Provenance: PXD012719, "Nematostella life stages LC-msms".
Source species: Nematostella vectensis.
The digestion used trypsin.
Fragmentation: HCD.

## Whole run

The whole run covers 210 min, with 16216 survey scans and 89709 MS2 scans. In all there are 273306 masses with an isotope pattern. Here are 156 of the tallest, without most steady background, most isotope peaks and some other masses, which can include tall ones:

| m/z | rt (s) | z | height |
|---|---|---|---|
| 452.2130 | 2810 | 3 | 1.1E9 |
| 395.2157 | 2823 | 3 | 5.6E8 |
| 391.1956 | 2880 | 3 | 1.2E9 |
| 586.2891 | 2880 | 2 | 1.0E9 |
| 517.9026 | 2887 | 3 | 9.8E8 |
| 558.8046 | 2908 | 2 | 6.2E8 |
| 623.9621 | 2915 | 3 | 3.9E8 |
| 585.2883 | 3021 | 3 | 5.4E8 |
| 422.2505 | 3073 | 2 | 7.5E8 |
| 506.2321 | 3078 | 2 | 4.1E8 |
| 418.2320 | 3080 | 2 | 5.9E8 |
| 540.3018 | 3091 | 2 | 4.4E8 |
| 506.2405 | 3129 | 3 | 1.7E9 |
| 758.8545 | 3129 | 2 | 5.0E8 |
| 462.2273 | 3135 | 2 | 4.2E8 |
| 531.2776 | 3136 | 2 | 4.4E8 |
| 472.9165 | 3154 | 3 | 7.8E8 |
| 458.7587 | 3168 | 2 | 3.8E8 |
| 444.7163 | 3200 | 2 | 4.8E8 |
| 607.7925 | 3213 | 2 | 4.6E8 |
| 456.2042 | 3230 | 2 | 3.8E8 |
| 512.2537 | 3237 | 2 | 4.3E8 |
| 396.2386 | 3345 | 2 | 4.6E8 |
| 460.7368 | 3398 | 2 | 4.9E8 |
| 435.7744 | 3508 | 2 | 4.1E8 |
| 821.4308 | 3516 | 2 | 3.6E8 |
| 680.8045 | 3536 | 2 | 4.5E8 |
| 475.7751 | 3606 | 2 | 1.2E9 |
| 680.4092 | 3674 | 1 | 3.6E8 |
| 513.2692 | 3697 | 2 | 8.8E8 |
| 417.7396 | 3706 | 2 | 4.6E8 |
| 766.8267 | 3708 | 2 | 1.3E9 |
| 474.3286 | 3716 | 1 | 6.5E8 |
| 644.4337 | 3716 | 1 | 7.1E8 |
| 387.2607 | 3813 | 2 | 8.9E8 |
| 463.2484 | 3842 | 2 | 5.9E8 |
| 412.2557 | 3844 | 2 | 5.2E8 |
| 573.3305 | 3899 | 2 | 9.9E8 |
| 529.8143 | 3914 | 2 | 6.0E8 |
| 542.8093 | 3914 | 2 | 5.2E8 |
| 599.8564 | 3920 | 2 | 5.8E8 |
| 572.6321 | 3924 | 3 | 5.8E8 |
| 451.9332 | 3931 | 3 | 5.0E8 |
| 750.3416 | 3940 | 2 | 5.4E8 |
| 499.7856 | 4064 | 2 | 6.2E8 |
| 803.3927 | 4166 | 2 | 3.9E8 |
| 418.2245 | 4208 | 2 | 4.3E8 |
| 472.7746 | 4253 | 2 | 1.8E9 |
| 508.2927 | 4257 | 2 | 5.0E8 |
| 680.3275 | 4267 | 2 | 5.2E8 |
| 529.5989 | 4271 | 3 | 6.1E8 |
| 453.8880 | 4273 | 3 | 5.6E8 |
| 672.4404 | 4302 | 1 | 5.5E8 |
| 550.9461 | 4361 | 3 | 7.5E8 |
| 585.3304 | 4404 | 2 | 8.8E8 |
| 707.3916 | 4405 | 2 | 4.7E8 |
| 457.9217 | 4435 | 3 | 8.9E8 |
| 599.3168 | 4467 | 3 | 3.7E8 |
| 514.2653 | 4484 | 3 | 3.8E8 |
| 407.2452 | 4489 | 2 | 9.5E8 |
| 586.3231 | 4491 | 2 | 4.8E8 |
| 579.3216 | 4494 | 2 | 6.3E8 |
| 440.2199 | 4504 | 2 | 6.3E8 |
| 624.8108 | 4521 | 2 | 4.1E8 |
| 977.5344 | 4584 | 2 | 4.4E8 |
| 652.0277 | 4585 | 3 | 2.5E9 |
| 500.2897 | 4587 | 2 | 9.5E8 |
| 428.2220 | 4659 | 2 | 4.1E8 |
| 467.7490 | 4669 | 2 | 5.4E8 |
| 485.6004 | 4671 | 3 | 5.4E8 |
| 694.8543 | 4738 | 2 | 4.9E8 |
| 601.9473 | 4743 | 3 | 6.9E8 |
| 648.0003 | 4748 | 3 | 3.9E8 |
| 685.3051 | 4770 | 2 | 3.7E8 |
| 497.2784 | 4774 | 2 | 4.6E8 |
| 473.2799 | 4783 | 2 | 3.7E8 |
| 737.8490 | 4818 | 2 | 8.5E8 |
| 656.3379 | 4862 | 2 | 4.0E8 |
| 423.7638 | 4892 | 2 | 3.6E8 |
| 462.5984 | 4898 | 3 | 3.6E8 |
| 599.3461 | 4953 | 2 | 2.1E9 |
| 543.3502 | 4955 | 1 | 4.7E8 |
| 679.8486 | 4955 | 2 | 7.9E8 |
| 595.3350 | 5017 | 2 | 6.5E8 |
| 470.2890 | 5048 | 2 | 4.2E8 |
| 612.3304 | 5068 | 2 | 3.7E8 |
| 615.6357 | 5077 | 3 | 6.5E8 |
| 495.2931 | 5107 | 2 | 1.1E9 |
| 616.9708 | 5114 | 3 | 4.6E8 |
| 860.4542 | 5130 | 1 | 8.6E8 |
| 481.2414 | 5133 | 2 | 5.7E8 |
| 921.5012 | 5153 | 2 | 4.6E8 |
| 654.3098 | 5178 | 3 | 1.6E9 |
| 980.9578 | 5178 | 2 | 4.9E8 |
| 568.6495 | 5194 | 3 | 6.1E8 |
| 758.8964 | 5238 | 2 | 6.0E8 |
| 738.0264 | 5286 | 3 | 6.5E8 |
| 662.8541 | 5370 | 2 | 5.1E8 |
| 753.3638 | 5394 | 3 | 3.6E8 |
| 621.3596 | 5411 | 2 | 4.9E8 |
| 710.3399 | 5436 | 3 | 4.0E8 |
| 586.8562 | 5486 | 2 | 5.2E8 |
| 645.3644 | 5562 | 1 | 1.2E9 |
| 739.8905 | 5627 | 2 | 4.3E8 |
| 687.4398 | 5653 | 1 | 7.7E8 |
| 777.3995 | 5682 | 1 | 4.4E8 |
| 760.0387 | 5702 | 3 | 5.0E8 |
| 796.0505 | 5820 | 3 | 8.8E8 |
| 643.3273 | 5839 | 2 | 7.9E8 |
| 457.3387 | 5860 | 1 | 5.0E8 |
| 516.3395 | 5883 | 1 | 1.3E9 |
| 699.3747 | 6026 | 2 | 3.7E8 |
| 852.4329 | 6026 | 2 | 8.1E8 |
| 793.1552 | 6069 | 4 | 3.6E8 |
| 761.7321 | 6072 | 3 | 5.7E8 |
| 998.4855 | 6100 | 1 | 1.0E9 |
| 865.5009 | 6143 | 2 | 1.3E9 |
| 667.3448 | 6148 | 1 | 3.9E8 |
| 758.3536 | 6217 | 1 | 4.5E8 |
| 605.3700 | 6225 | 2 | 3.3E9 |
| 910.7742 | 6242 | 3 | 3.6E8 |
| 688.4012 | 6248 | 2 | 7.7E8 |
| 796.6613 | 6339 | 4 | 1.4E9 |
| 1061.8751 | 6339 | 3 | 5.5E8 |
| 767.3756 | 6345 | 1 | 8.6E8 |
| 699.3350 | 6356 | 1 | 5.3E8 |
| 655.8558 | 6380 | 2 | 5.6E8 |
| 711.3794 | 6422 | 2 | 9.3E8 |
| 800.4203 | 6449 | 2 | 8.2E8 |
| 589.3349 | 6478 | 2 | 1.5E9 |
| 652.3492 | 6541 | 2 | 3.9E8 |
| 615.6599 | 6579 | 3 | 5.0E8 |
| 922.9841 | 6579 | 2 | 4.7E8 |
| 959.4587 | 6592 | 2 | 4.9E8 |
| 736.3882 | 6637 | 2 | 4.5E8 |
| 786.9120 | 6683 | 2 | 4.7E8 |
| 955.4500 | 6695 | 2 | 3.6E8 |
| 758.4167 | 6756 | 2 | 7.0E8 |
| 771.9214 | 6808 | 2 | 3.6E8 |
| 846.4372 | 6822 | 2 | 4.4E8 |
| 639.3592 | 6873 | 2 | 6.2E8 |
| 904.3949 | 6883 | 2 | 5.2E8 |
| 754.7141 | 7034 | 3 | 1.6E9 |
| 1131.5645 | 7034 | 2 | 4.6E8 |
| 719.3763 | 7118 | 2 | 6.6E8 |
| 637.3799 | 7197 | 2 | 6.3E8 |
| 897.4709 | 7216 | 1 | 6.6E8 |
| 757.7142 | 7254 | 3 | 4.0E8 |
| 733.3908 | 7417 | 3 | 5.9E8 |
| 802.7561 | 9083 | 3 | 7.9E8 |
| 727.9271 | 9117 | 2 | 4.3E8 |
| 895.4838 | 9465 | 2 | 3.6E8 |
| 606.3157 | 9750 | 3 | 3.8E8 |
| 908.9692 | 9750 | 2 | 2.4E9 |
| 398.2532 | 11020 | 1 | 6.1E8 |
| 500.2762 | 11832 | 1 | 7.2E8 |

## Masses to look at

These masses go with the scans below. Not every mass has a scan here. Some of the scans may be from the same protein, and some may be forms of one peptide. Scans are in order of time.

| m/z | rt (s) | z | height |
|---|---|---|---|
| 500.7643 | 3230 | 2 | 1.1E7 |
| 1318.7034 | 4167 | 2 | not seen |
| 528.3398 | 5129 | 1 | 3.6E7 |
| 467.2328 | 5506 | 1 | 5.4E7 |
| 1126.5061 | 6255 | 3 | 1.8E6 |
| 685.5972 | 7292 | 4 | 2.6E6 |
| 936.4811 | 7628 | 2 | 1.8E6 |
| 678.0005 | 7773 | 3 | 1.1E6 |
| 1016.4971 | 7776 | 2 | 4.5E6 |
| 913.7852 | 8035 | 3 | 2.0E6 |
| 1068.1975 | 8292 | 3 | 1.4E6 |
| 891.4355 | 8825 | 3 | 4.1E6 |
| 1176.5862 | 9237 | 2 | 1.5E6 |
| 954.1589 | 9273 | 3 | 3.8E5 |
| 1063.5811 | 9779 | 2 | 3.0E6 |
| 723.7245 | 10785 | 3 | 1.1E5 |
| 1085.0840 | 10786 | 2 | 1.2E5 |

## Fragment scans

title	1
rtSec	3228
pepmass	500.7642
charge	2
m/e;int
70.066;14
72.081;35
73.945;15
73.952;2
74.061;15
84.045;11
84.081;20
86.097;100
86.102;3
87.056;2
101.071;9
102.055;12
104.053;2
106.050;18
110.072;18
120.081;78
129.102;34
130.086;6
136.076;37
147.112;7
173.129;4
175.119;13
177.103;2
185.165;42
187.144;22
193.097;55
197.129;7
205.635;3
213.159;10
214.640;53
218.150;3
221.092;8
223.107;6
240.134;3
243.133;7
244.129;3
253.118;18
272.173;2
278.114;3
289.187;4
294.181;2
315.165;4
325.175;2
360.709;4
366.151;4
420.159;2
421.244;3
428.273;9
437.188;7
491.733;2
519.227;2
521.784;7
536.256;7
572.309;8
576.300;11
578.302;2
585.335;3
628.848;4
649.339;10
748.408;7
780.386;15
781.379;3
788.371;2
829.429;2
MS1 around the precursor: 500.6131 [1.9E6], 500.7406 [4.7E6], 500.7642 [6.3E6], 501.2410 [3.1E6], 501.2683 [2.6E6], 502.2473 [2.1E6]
Possible peptides:
1) LVNNHAVFS | doubtful
Peak identities:
m/z 106.05: y1 +S
m/z 253.12: y2 +F
m/z 788.37: y7
m/z 213.16: b2 +LV
m/z 578.30: b5 +NNH
m/z 649.34: b6 +A
m/z 325.18: b6 2+
m/z 748.41: b7 +V
m/z 185.17: a2
m/z 366.15: int(NNH)
m/z 437.19: int(NNHA)
m/z 72.08: immonium V
m/z 86.10: immonium L/I
m/z 87.06: immonium N
m/z 110.07: immonium H
m/z 120.08: immonium F

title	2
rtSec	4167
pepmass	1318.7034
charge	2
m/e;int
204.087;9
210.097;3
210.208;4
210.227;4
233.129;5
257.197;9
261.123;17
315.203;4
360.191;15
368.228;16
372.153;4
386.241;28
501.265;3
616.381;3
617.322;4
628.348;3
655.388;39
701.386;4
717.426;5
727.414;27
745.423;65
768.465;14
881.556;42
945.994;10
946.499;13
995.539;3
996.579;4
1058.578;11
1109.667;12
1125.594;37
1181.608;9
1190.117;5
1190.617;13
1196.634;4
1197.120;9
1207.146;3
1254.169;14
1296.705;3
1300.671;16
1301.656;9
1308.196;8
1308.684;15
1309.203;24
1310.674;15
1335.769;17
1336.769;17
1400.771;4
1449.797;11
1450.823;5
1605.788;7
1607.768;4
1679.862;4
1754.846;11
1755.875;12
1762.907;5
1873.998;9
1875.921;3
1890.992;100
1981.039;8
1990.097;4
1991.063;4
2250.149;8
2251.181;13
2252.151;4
Possible peptides:
1) KKEPYVPNTENPELDILPTGRPK via the M+1 peak | confident
Peak identities:
m/z 655.39: y6
m/z 768.47: y7 +L
m/z 881.56: y8 +I
m/z 996.58: y9 +D
m/z 1109.67: y10 +L
m/z 1335.77: y12 +PE
m/z 1449.80: y13 +N
m/z 1890.99: y17
m/z 945.99: y17 2+
m/z 1990.10: y18 +V
m/z 995.54: y18 2+
m/z 2250.15: y20 +PY
m/z 1125.59: y20 2+
m/z 1190.12: y21 2+ +E
m/z 1254.17: y22 2+ +K
m/z 257.20: b2 +KK
m/z 386.24: b3 +E
m/z 745.42: b6 +PYV
m/z 1300.67: b11
m/z 1754.85: b15
m/z 1981.04: b17 +IL
m/z 1196.63: b21 2+
m/z 1874.00: y17-NH3
m/z 1181.61: y21-NH3 2+
m/z 368.23: b3-H2O
m/z 628.35: b5-H2O
m/z 727.41: b6-H2O
m/z 717.43: a6
m/z 1309.20: precursor-H2O 2+
m/z 233.13: int(PY-CO)
m/z 261.12: int(PY)
m/z 360.19: int(PYV)
m/z 946.50: y17 2+ isotope
m/z 1190.62: y21 2+ isotope
m/z 1336.77: y12 isotope

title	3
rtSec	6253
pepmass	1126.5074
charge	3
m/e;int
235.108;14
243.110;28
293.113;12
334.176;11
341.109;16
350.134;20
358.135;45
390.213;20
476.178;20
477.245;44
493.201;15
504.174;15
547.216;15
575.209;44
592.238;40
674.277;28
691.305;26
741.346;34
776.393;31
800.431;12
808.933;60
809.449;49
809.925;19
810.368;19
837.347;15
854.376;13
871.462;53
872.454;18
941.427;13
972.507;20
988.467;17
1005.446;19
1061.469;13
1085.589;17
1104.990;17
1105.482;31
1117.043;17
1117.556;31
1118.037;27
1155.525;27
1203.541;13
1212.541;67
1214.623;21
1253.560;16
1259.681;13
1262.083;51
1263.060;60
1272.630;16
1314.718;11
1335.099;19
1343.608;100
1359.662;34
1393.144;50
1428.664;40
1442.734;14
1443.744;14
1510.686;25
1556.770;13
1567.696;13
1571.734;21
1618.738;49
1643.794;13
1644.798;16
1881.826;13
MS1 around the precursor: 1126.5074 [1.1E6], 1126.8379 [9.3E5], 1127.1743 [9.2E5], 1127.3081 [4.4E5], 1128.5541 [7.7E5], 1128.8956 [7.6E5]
Possible peptides:
1) NGADYAVYVNTAQEFDGSDSGARPDEAVSWGK via the M+1 peak | confident
Peak identities:
m/z 390.21: y3 +WGK
m/z 477.25: y4 +S
m/z 776.39: y7 +EAV
m/z 988.47: y9 +PD
m/z 1272.63: y12 +GAR
m/z 1359.66: y13 +S
m/z 1618.74: y16 +GSD
m/z 1005.45: y19 2+ +EFD
m/z 1104.99: y21 2+ +AQ
m/z 1155.53: y22 2+ +T
m/z 1212.54: y23 2+ +N
m/z 1262.08: y24 2+ +V
m/z 1343.61: y25 2+ +Y
m/z 1393.14: y26 2+ +V
m/z 1428.66: y27 2+ +A
m/z 1567.70: y29 2+ +DY
m/z 243.11: b3 +NGA
m/z 358.14: b4 +D
m/z 592.24: b6 +YA
m/z 691.31: b7 +V
m/z 854.38: b8 +Y
m/z 1203.54: y23-H2O 2+
m/z 1253.56: y24-NH3 2+
m/z 1335.10: y25-NH3 2+
m/z 341.11: b4-NH3
m/z 504.17: b5-NH3
m/z 575.21: b6-NH3
m/z 674.28: b7-NH3
m/z 837.35: b8-NH3
m/z 235.11: int(YA)
m/z 334.18: int(YAV)
m/z 350.13: int(ADY)

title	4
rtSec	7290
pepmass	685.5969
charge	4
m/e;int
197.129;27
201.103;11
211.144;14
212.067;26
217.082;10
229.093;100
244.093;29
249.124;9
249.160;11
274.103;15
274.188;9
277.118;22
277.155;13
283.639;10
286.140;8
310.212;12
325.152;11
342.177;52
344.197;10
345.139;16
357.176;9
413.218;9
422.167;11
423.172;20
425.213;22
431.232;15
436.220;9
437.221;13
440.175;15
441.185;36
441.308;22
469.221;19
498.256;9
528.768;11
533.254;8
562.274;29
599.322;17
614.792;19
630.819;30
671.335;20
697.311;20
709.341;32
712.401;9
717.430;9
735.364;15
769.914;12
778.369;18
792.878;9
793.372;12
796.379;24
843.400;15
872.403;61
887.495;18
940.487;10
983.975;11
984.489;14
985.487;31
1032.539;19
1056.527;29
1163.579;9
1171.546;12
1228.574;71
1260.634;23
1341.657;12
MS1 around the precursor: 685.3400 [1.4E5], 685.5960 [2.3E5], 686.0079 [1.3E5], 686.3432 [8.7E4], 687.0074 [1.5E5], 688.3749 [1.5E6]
Possible peptides:
1) NNIPVFSPAITDGAIGDAIYFHSYR via the M+1 peak | confident
Peak identities:
m/z 425.21: y3 +SYR
m/z 562.27: y4 +H
m/z 709.34: y5 +F
m/z 872.40: y6 +Y
m/z 985.49: y7 +I
m/z 1056.53: y8 +A
m/z 528.77: y8 2+
m/z 1171.55: y9 +D
m/z 1228.57: y10 +G
m/z 614.79: y10 2+
m/z 1341.66: y11 +I
m/z 671.34: y11 2+
m/z 735.36: y13 2+ +GA
m/z 792.88: y14 2+ +D
m/z 843.40: y15 2+ +T
m/z 229.09: b2 +NN
m/z 342.18: b3 +I
m/z 940.49: b9
m/z 212.07: b2-NH3
m/z 325.15: b3-NH3
m/z 197.13: int(PV)
m/z 211.14: int(IP)
m/z 217.08: int(TD)
m/z 244.09: int(DGA)
m/z 249.16: int(IY-CO)
m/z 274.10: int(TDG)
m/z 277.16: int(IY)
m/z 286.14: int(IGD)
m/z 310.21: int(IPV)
m/z 344.20: int(PVF)
m/z 345.14: int(TDGA)
m/z 357.18: int(DGAI)
m/z 431.23: int(PVFS)
m/z 498.26: int(PAITD)
m/z 599.32: int(PVFSPA)

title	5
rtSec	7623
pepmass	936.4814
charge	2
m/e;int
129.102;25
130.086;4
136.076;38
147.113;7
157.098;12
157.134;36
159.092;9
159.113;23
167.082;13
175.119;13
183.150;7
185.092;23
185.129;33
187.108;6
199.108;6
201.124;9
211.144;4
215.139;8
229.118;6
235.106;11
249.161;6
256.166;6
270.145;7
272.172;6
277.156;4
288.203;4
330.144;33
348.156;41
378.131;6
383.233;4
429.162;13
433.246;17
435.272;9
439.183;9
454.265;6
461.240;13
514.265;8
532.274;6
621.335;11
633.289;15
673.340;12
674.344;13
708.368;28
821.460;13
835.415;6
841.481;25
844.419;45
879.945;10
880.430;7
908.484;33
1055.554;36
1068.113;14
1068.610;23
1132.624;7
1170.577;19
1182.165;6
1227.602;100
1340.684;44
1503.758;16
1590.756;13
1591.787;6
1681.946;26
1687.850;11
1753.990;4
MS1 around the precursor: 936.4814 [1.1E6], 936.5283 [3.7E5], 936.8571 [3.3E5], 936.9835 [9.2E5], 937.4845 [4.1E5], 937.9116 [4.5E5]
Possible peptides:
1) LAPSYLGDFSISGEFLR | confident
Peak identities:
m/z 175.12: y1 +R
m/z 288.20: y2 +L
m/z 435.27: y3 +F
m/z 621.34: y5 +GE
m/z 708.37: y6 +S
m/z 821.46: y7 +I
m/z 908.48: y8 +S
m/z 1055.55: y9 +F
m/z 1170.58: y10 +D
m/z 1227.60: y11 +G
m/z 1340.68: y12 +L
m/z 1503.76: y13 +Y
m/z 1687.85: y15 +PS
m/z 844.42: y15 2+
m/z 879.95: y16 2+ +A
m/z 185.13: b2 +LA
m/z 532.27: b5 +PSY
m/z 835.42: y15-H2O 2+
m/z 514.27: b5-H2O
m/z 157.13: a2
m/z 157.10: int(PS-CO)
m/z 167.08: int(PS-H2O)
m/z 185.09: int(PS)
m/z 201.12: int(SI)
m/z 235.11: int(FS)
m/z 249.16: int(YL-CO)
m/z 277.16: int(YL)
m/z 330.14: int(PSY-H2O)
m/z 348.16: int(PSY)
m/z 461.24: int(PSYL)
m/z 633.29: int(PSYLGD)
m/z 136.08: immonium Y

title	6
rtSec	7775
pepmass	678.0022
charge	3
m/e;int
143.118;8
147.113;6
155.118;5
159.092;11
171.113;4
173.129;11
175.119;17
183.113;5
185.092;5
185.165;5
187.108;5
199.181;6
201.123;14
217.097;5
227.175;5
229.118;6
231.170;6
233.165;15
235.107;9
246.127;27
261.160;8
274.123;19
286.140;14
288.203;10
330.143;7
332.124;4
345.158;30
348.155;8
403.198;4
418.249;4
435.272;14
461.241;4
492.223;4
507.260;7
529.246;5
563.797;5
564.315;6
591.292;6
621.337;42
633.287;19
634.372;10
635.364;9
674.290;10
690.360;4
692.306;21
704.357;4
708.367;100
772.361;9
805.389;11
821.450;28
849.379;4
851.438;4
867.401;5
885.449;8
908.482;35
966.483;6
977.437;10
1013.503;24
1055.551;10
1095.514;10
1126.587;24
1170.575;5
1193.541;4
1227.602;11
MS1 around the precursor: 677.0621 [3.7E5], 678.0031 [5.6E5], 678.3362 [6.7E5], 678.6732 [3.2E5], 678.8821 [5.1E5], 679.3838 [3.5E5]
Compared with scan 5, this peptide measures about 160.04 Da heavier. Recurring here: scan 5's y3, y5, y6, y7, y8, y9, y10 and y11. Shifted by that mass: scan 5's b2 to 345.16 (b3 here), b5 to 692.31 (b6 here).
Possible peptides:
1) C(cam)LAPSYLGDFSISGEFLR | confident
Peak identities:
m/z 175.12: y1 +R
m/z 288.20: y2 +L
m/z 435.27: y3 +F
m/z 564.32: y4 +E
m/z 621.34: y5 +G
m/z 708.37: y6 +S
m/z 821.45: y7 +I
m/z 908.48: y8 +S
m/z 1055.55: y9 +F
m/z 1170.58: y10 +D
m/z 1227.60: y11 +G
m/z 274.12: b2 +C(cam)L
m/z 345.16: b3 +A
m/z 529.25: b5 +PS
m/z 692.31: b6 +Y
m/z 805.39: b7 +L
m/z 977.44: b9 +GD
m/z 418.25: y3-NH3
m/z 690.36: y6-H2O
m/z 674.29: b6-H2O
m/z 1193.54: b11-H2O
m/z 246.13: a2
m/z 143.12: int(LG-CO)
m/z 171.11: int(LG)
m/z 173.13: int(SI-CO)
m/z 183.11: int(SI-H2O)
m/z 185.09: int(PS)
m/z 201.12: int(SI)
m/z 217.10: int(FS-H2O)
m/z 233.17: int(FL-CO)
m/z 235.11: int(FS)
m/z 261.16: int(FL)
m/z 286.14: int(LGD)
m/z 330.14: int(PSY-H2O)
m/z 348.16: int(PSY)
m/z 461.24: int(PSYL)
m/z 633.29: int(PSYLGD)

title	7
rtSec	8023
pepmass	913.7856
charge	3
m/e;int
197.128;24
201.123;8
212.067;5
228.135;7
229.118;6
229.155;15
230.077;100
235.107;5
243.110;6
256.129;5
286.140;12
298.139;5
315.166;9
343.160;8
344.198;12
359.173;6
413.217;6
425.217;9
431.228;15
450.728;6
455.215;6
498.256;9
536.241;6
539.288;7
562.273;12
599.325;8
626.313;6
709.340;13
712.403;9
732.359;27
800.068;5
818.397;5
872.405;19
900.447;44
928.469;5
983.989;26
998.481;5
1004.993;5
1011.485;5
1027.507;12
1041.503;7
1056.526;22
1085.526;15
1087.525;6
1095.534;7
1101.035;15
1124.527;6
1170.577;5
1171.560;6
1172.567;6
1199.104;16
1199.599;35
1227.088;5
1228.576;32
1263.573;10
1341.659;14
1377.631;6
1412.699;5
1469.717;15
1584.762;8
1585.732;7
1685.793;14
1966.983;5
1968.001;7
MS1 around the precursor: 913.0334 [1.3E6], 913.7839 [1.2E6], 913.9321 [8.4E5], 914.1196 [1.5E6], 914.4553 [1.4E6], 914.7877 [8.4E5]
Possible peptides:
1) NN(deam)IPVFSPAITDGAIGDAIYFHSYR | leaning
2) N(deam)NIPVFSPAITDGAIGDAIYFHSYR | doubtful
Localization is not certain.
Peak identities for the first candidate:
m/z 425.22: y3 +SYR
m/z 562.27: y4 +H
m/z 709.34: y5 +F
m/z 872.41: y6 +Y
m/z 1056.53: y8 +AI
m/z 1171.56: y9 +D
m/z 1228.58: y10 +G
m/z 1341.66: y11 +I
m/z 1412.70: y12 +A
m/z 1469.72: y13 +G
m/z 1584.76: y14 +D
m/z 1685.79: y15 +T
m/z 1966.98: y18 +PAI
m/z 983.99: y18 2+
m/z 1027.51: y19 2+ +S
m/z 1101.04: y20 2+ +F
m/z 1199.10: y22 2+ +PV
m/z 230.08: b2 +NN(deam)
m/z 343.16: b3 +I
m/z 539.29: b5 +PV
m/z 212.07: b2-H2O
m/z 315.17: a3
m/z 197.13: int(PV)
m/z 201.12: int(N(deam)I-CO)
m/z 229.12: int(N(deam)I)
m/z 235.11: int(FS)
m/z 256.13: int(SPA)
m/z 286.14: int(IGD)
m/z 344.20: int(PVF)
m/z 431.23: int(PVFS)
m/z 498.26: int(PAITD)
m/z 1172.57: y9 isotope
m/z 1199.60: y22 2+ isotope
m/z 1968.00: y18 isotope

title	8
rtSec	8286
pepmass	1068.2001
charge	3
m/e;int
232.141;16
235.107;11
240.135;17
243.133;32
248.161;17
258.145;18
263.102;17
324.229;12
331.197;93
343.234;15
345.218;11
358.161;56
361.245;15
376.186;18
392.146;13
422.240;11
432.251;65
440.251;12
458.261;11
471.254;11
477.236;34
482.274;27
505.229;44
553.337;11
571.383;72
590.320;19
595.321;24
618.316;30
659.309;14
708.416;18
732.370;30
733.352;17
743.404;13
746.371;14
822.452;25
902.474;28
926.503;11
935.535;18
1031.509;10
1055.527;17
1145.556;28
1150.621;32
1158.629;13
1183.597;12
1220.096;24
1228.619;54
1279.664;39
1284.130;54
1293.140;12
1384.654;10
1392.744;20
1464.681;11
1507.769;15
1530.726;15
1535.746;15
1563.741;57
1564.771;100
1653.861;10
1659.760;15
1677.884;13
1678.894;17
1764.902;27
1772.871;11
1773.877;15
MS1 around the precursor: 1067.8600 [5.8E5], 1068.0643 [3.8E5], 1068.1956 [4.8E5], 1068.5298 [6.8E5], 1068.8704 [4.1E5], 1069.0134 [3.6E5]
Possible peptides:
1) LEDFIQPVLDKMLEEQQNEGINWTPSK via the M+1 peak | confident
Peak identities:
m/z 331.20: y3 +PSK
m/z 432.25: y4 +T
m/z 732.37: y6 +NW
m/z 902.47: y8 +GI
m/z 1031.51: y9 +E
m/z 1145.56: y10 +N
m/z 1530.73: y13 +EQQ
m/z 1659.76: y14 +E
m/z 1772.87: y15 +L
m/z 1228.62: y21 2+
m/z 243.13: b2 +LE
m/z 358.16: b3 +D
m/z 505.23: b4 +F
m/z 618.32: b5 +I
m/z 746.37: b6 +Q
m/z 1384.65: y12-NH3
m/z 1220.10: y21-NH3 2+
m/z 1535.75: y26-H2O 2+
m/z 1653.86: b14-H2O
m/z 1284.13: b22-NH3 2+
m/z 477.24: a4
m/z 590.32: a5
m/z 235.11: int(DF-CO)
m/z 263.10: int(DF)
m/z 376.19: int(DFI)
m/z 392.15: int(EDF)
m/z 553.34: int(PVLDK)
m/z 1773.88: y15 isotope

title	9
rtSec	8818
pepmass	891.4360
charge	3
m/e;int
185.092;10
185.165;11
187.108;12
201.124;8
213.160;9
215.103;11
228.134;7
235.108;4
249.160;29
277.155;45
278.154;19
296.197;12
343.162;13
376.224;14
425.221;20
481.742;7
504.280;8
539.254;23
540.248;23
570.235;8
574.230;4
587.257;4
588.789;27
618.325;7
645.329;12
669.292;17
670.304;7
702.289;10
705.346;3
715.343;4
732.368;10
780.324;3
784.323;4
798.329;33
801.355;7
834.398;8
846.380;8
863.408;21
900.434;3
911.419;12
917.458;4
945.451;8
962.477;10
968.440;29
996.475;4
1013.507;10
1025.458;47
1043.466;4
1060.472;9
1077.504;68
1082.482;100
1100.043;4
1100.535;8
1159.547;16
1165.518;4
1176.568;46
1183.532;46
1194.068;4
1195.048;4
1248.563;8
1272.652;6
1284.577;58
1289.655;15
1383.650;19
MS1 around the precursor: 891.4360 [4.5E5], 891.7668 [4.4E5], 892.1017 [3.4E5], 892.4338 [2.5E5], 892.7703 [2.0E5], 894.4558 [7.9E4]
Possible peptides:
1) YLVQNNMVDVLVTTGGGIEEDFMK | confident
Peak identities:
m/z 278.15: y2 +MK
m/z 425.22: y3 +F
m/z 540.25: y4 +D
m/z 669.29: y5 +E
m/z 798.33: y6 +E
m/z 911.42: y7 +I
m/z 968.44: y8 +G
m/z 1025.46: y9 +G
m/z 1082.48: y10 +G
m/z 1183.53: y11 +T
m/z 1284.58: y12 +T
m/z 1383.65: y13 +V
m/z 277.16: b2 +YL
m/z 376.22: b3 +V
m/z 504.28: b4 +Q
m/z 618.33: b5 +N
m/z 732.37: b6 +N
m/z 863.41: b7 +M
m/z 962.48: b8 +V
m/z 1077.50: b9 +D
m/z 1176.57: b10 +V
m/z 1289.66: b11 +L
m/z 780.32: y6-H2O
m/z 1165.52: y11-H2O
m/z 715.34: b6-NH3
m/z 846.38: b7-NH3
m/z 945.45: b8-NH3
m/z 1060.47: b9-NH3
m/z 1159.55: b10-NH3
m/z 249.16: a2
m/z 185.17: int(LV-CO)
m/z 187.11: int(VD-CO)
m/z 201.12: int(VT)
m/z 213.16: int(LV)
m/z 215.10: int(VD)
m/z 228.13: int(VQ)

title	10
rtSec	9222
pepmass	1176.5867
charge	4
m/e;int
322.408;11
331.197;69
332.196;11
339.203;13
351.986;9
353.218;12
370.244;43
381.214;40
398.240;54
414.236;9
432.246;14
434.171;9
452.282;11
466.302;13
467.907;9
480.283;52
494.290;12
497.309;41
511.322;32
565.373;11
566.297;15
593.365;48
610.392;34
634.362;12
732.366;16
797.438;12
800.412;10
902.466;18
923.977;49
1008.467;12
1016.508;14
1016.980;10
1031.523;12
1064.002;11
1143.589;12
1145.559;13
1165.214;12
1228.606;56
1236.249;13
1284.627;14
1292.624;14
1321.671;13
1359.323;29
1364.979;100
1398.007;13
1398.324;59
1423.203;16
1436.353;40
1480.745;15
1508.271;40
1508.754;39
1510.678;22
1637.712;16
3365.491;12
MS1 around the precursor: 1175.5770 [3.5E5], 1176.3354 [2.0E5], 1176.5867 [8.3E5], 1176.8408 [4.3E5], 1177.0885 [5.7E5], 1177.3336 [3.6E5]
Possible peptides:
1) IGNLLVPNDNYC(cam)KLEDFIQPVLDKMLEEQQNEGINWTPSK via the M+1 peak | leaning
Peak identities:
m/z 331.20: y3 +PSK
m/z 432.25: y4 +T
m/z 732.37: y6 +NW
m/z 902.47: y8 +GI
m/z 1031.52: y9 +E
m/z 1145.56: y10 +N
m/z 1228.61: y21 2+
m/z 1292.62: y22 2+ +Q
m/z 1364.98: y34 3+
m/z 1398.01: y35 3+ +V
m/z 398.24: b4
m/z 511.32: b5 +L
m/z 610.39: b6 +V
m/z 414.24: y4-H2O
m/z 381.21: b4-NH3
m/z 494.29: b5-NH3
m/z 593.37: b6-NH3
m/z 370.24: a4
m/z 339.20: int(IQP)

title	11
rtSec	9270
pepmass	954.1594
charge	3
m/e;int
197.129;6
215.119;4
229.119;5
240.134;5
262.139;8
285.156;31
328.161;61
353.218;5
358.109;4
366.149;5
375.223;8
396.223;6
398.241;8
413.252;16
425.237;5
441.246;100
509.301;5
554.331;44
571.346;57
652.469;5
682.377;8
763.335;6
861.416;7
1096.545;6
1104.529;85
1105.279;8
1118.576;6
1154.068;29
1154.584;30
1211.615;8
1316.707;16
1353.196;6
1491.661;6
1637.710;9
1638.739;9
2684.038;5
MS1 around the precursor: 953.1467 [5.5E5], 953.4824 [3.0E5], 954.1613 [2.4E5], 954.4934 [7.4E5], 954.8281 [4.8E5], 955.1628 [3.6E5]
Possible peptides:
1) (carb)-IGNLLVPNDNYC(cam)KLEDFIQPVLDK | tentative
Peak identities:
m/z 262.14: y2 +DK
m/z 375.22: y3 +L
m/z 571.35: y5 +PV
m/z 1316.71: y11
m/z 1104.53: y18 2+
m/z 1154.07: y19 2+ +V
m/z 328.16: b3 +(carb)-IGN
m/z 441.25: b4 +L
m/z 554.33: b5 +L
m/z 682.38: y6-NH3
m/z 413.25: a4
m/z 197.13: int(VP)
m/z 229.12: int(LD)
m/z 285.16: int(GNL)
m/z 398.24: int(GNLL)
m/z 425.24: int(PVLD)

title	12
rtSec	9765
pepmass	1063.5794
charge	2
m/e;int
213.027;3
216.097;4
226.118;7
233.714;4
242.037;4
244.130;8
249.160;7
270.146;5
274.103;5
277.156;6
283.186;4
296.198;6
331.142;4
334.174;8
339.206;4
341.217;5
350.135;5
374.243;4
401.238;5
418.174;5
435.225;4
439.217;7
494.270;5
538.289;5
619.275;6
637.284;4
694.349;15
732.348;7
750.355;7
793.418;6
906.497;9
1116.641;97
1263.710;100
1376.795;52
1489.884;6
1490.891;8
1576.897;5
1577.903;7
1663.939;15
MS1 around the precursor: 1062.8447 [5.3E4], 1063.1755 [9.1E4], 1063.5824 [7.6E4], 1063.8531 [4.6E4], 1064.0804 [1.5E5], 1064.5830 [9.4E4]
Possible peptides:
1) IYGESSLIFPLLVAETFAR | confident
Peak identities:
m/z 494.27: y4
m/z 694.35: y6 +AE
m/z 793.42: y7 +V
m/z 906.50: y8 +L
m/z 1116.64: y10 +PL
m/z 1263.71: y11 +F
m/z 1376.80: y12 +I
m/z 1489.88: y13 +L
m/z 1576.90: y14 +S
m/z 1663.94: y15 +S
m/z 277.16: b2 +IY
m/z 334.17: b3 +G
m/z 637.28: b6 +ESS
m/z 750.36: b7 +L
m/z 619.28: b6-H2O
m/z 732.35: b7-H2O
m/z 249.16: a2
m/z 274.10: int(GES)
m/z 350.14: int(YGE)
m/z 374.24: int(LIF)
m/z 401.24: int(SSLI)
m/z 1490.89: y13 isotope
m/z 1577.90: y14 isotope

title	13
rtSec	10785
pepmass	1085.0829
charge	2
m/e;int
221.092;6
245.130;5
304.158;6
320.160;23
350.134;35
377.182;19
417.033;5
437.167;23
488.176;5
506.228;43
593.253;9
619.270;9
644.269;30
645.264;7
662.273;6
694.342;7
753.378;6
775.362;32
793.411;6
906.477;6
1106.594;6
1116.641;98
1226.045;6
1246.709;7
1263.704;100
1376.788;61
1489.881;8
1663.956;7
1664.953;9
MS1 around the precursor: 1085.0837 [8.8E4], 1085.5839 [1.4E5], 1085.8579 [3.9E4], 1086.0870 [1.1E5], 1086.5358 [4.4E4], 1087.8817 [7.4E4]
Against scan 12, this peptide measures about 43.01 Da heavier. The peaks in common include that scan's y6, y7, y10, y11, y12, y13 and y15. Moved by the same mass: scan 12's b2 to 320.16, b3 to 377.18.
Possible peptides:
1) (carb)-IYGESSLIFPLLVAETFAR | fairly confident
Peak identities:
m/z 694.34: y6
m/z 793.41: y7 +V
m/z 1116.64: y10 +PLL
m/z 1263.70: y11 +F
m/z 1376.79: y12 +I
m/z 1489.88: y13 +L
m/z 1663.96: y15 +SS
m/z 320.16: b2 +(carb)-IY
m/z 377.18: b3 +G
m/z 506.23: b4 +E
m/z 593.25: b5 +S
m/z 662.27: b6-H2O
m/z 775.36: b7-H2O
m/z 221.09: int(YG)
m/z 245.13: int(FP)
m/z 350.13: int(YGE)
m/z 437.17: int(YGES)
m/z 1664.95: y15 isotope

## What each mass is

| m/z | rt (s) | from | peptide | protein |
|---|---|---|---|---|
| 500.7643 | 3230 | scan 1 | LVNNHAVFS (only a guess) | deoxyhypusine synthase (A7SNR4), if the peptide is right |
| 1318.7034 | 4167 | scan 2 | KKEPYVPNTENPELDILPTGRPK via the M+1 peak | deoxyhypusine synthase (A7SNR4) |
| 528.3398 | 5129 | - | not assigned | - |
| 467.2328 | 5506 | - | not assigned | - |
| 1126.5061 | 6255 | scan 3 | NGADYAVYVNTAQEFDGSDSGARPDEAVSWGK via the M+1 peak | deoxyhypusine synthase (A7SNR4) |
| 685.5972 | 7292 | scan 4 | NNIPVFSPAITDGAIGDAIYFHSYR via the M+1 peak | deoxyhypusine synthase (A7SNR4) |
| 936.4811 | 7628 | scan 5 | LAPSYLGDFSISGEFLR | deoxyhypusine synthase (A7SNR4) |
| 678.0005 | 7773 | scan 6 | C(cam)LAPSYLGDFSISGEFLR | deoxyhypusine synthase (A7SNR4) |
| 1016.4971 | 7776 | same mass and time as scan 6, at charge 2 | C(cam)LAPSYLGDFSISGEFLR | deoxyhypusine synthase (A7SNR4) |
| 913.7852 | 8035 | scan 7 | NN(deam)IPVFSPAITDGAIGDAIYFHSYR (site uncertain) | deoxyhypusine synthase (A7SNR4) |
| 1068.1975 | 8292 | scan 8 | LEDFIQPVLDKMLEEQQNEGINWTPSK via the M+1 peak | deoxyhypusine synthase (A7SNR4) |
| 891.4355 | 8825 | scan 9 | YLVQNNMVDVLVTTGGGIEEDFMK | deoxyhypusine synthase (A7SNR4) |
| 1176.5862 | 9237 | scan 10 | IGNLLVPNDNYC(cam)KLEDFIQPVLDKMLEEQQNEGINWTPSK via the M+1 peak (uncertain) | deoxyhypusine synthase (A7SNR4), if the peptide is right |
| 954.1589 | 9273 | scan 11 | (carb)-IGNLLVPNDNYC(cam)KLEDFIQPVLDK (only a guess) | deoxyhypusine synthase (A7SNR4), if the peptide is right |
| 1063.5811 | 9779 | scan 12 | IYGESSLIFPLLVAETFAR | deoxyhypusine synthase (A7SNR4) |
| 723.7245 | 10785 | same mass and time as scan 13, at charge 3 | (carb)-IYGESSLIFPLLVAETFAR | deoxyhypusine synthase (A7SNR4) |
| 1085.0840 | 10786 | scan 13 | (carb)-IYGESSLIFPLLVAETFAR | deoxyhypusine synthase (A7SNR4) |

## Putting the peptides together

- Scans 2, 3, 4, 5, 6, 7, 8, 9, 12 and 13: 8 peptides of deoxyhypusine synthase (NEMVEDRAFT_v1g172583, A7SNR4). These scans cover residues 72-94, 118-159, 179-205, 227-251, 298-329 and 339-357 of its 366 residues. Scans 1, 10 and 11 may belong here too.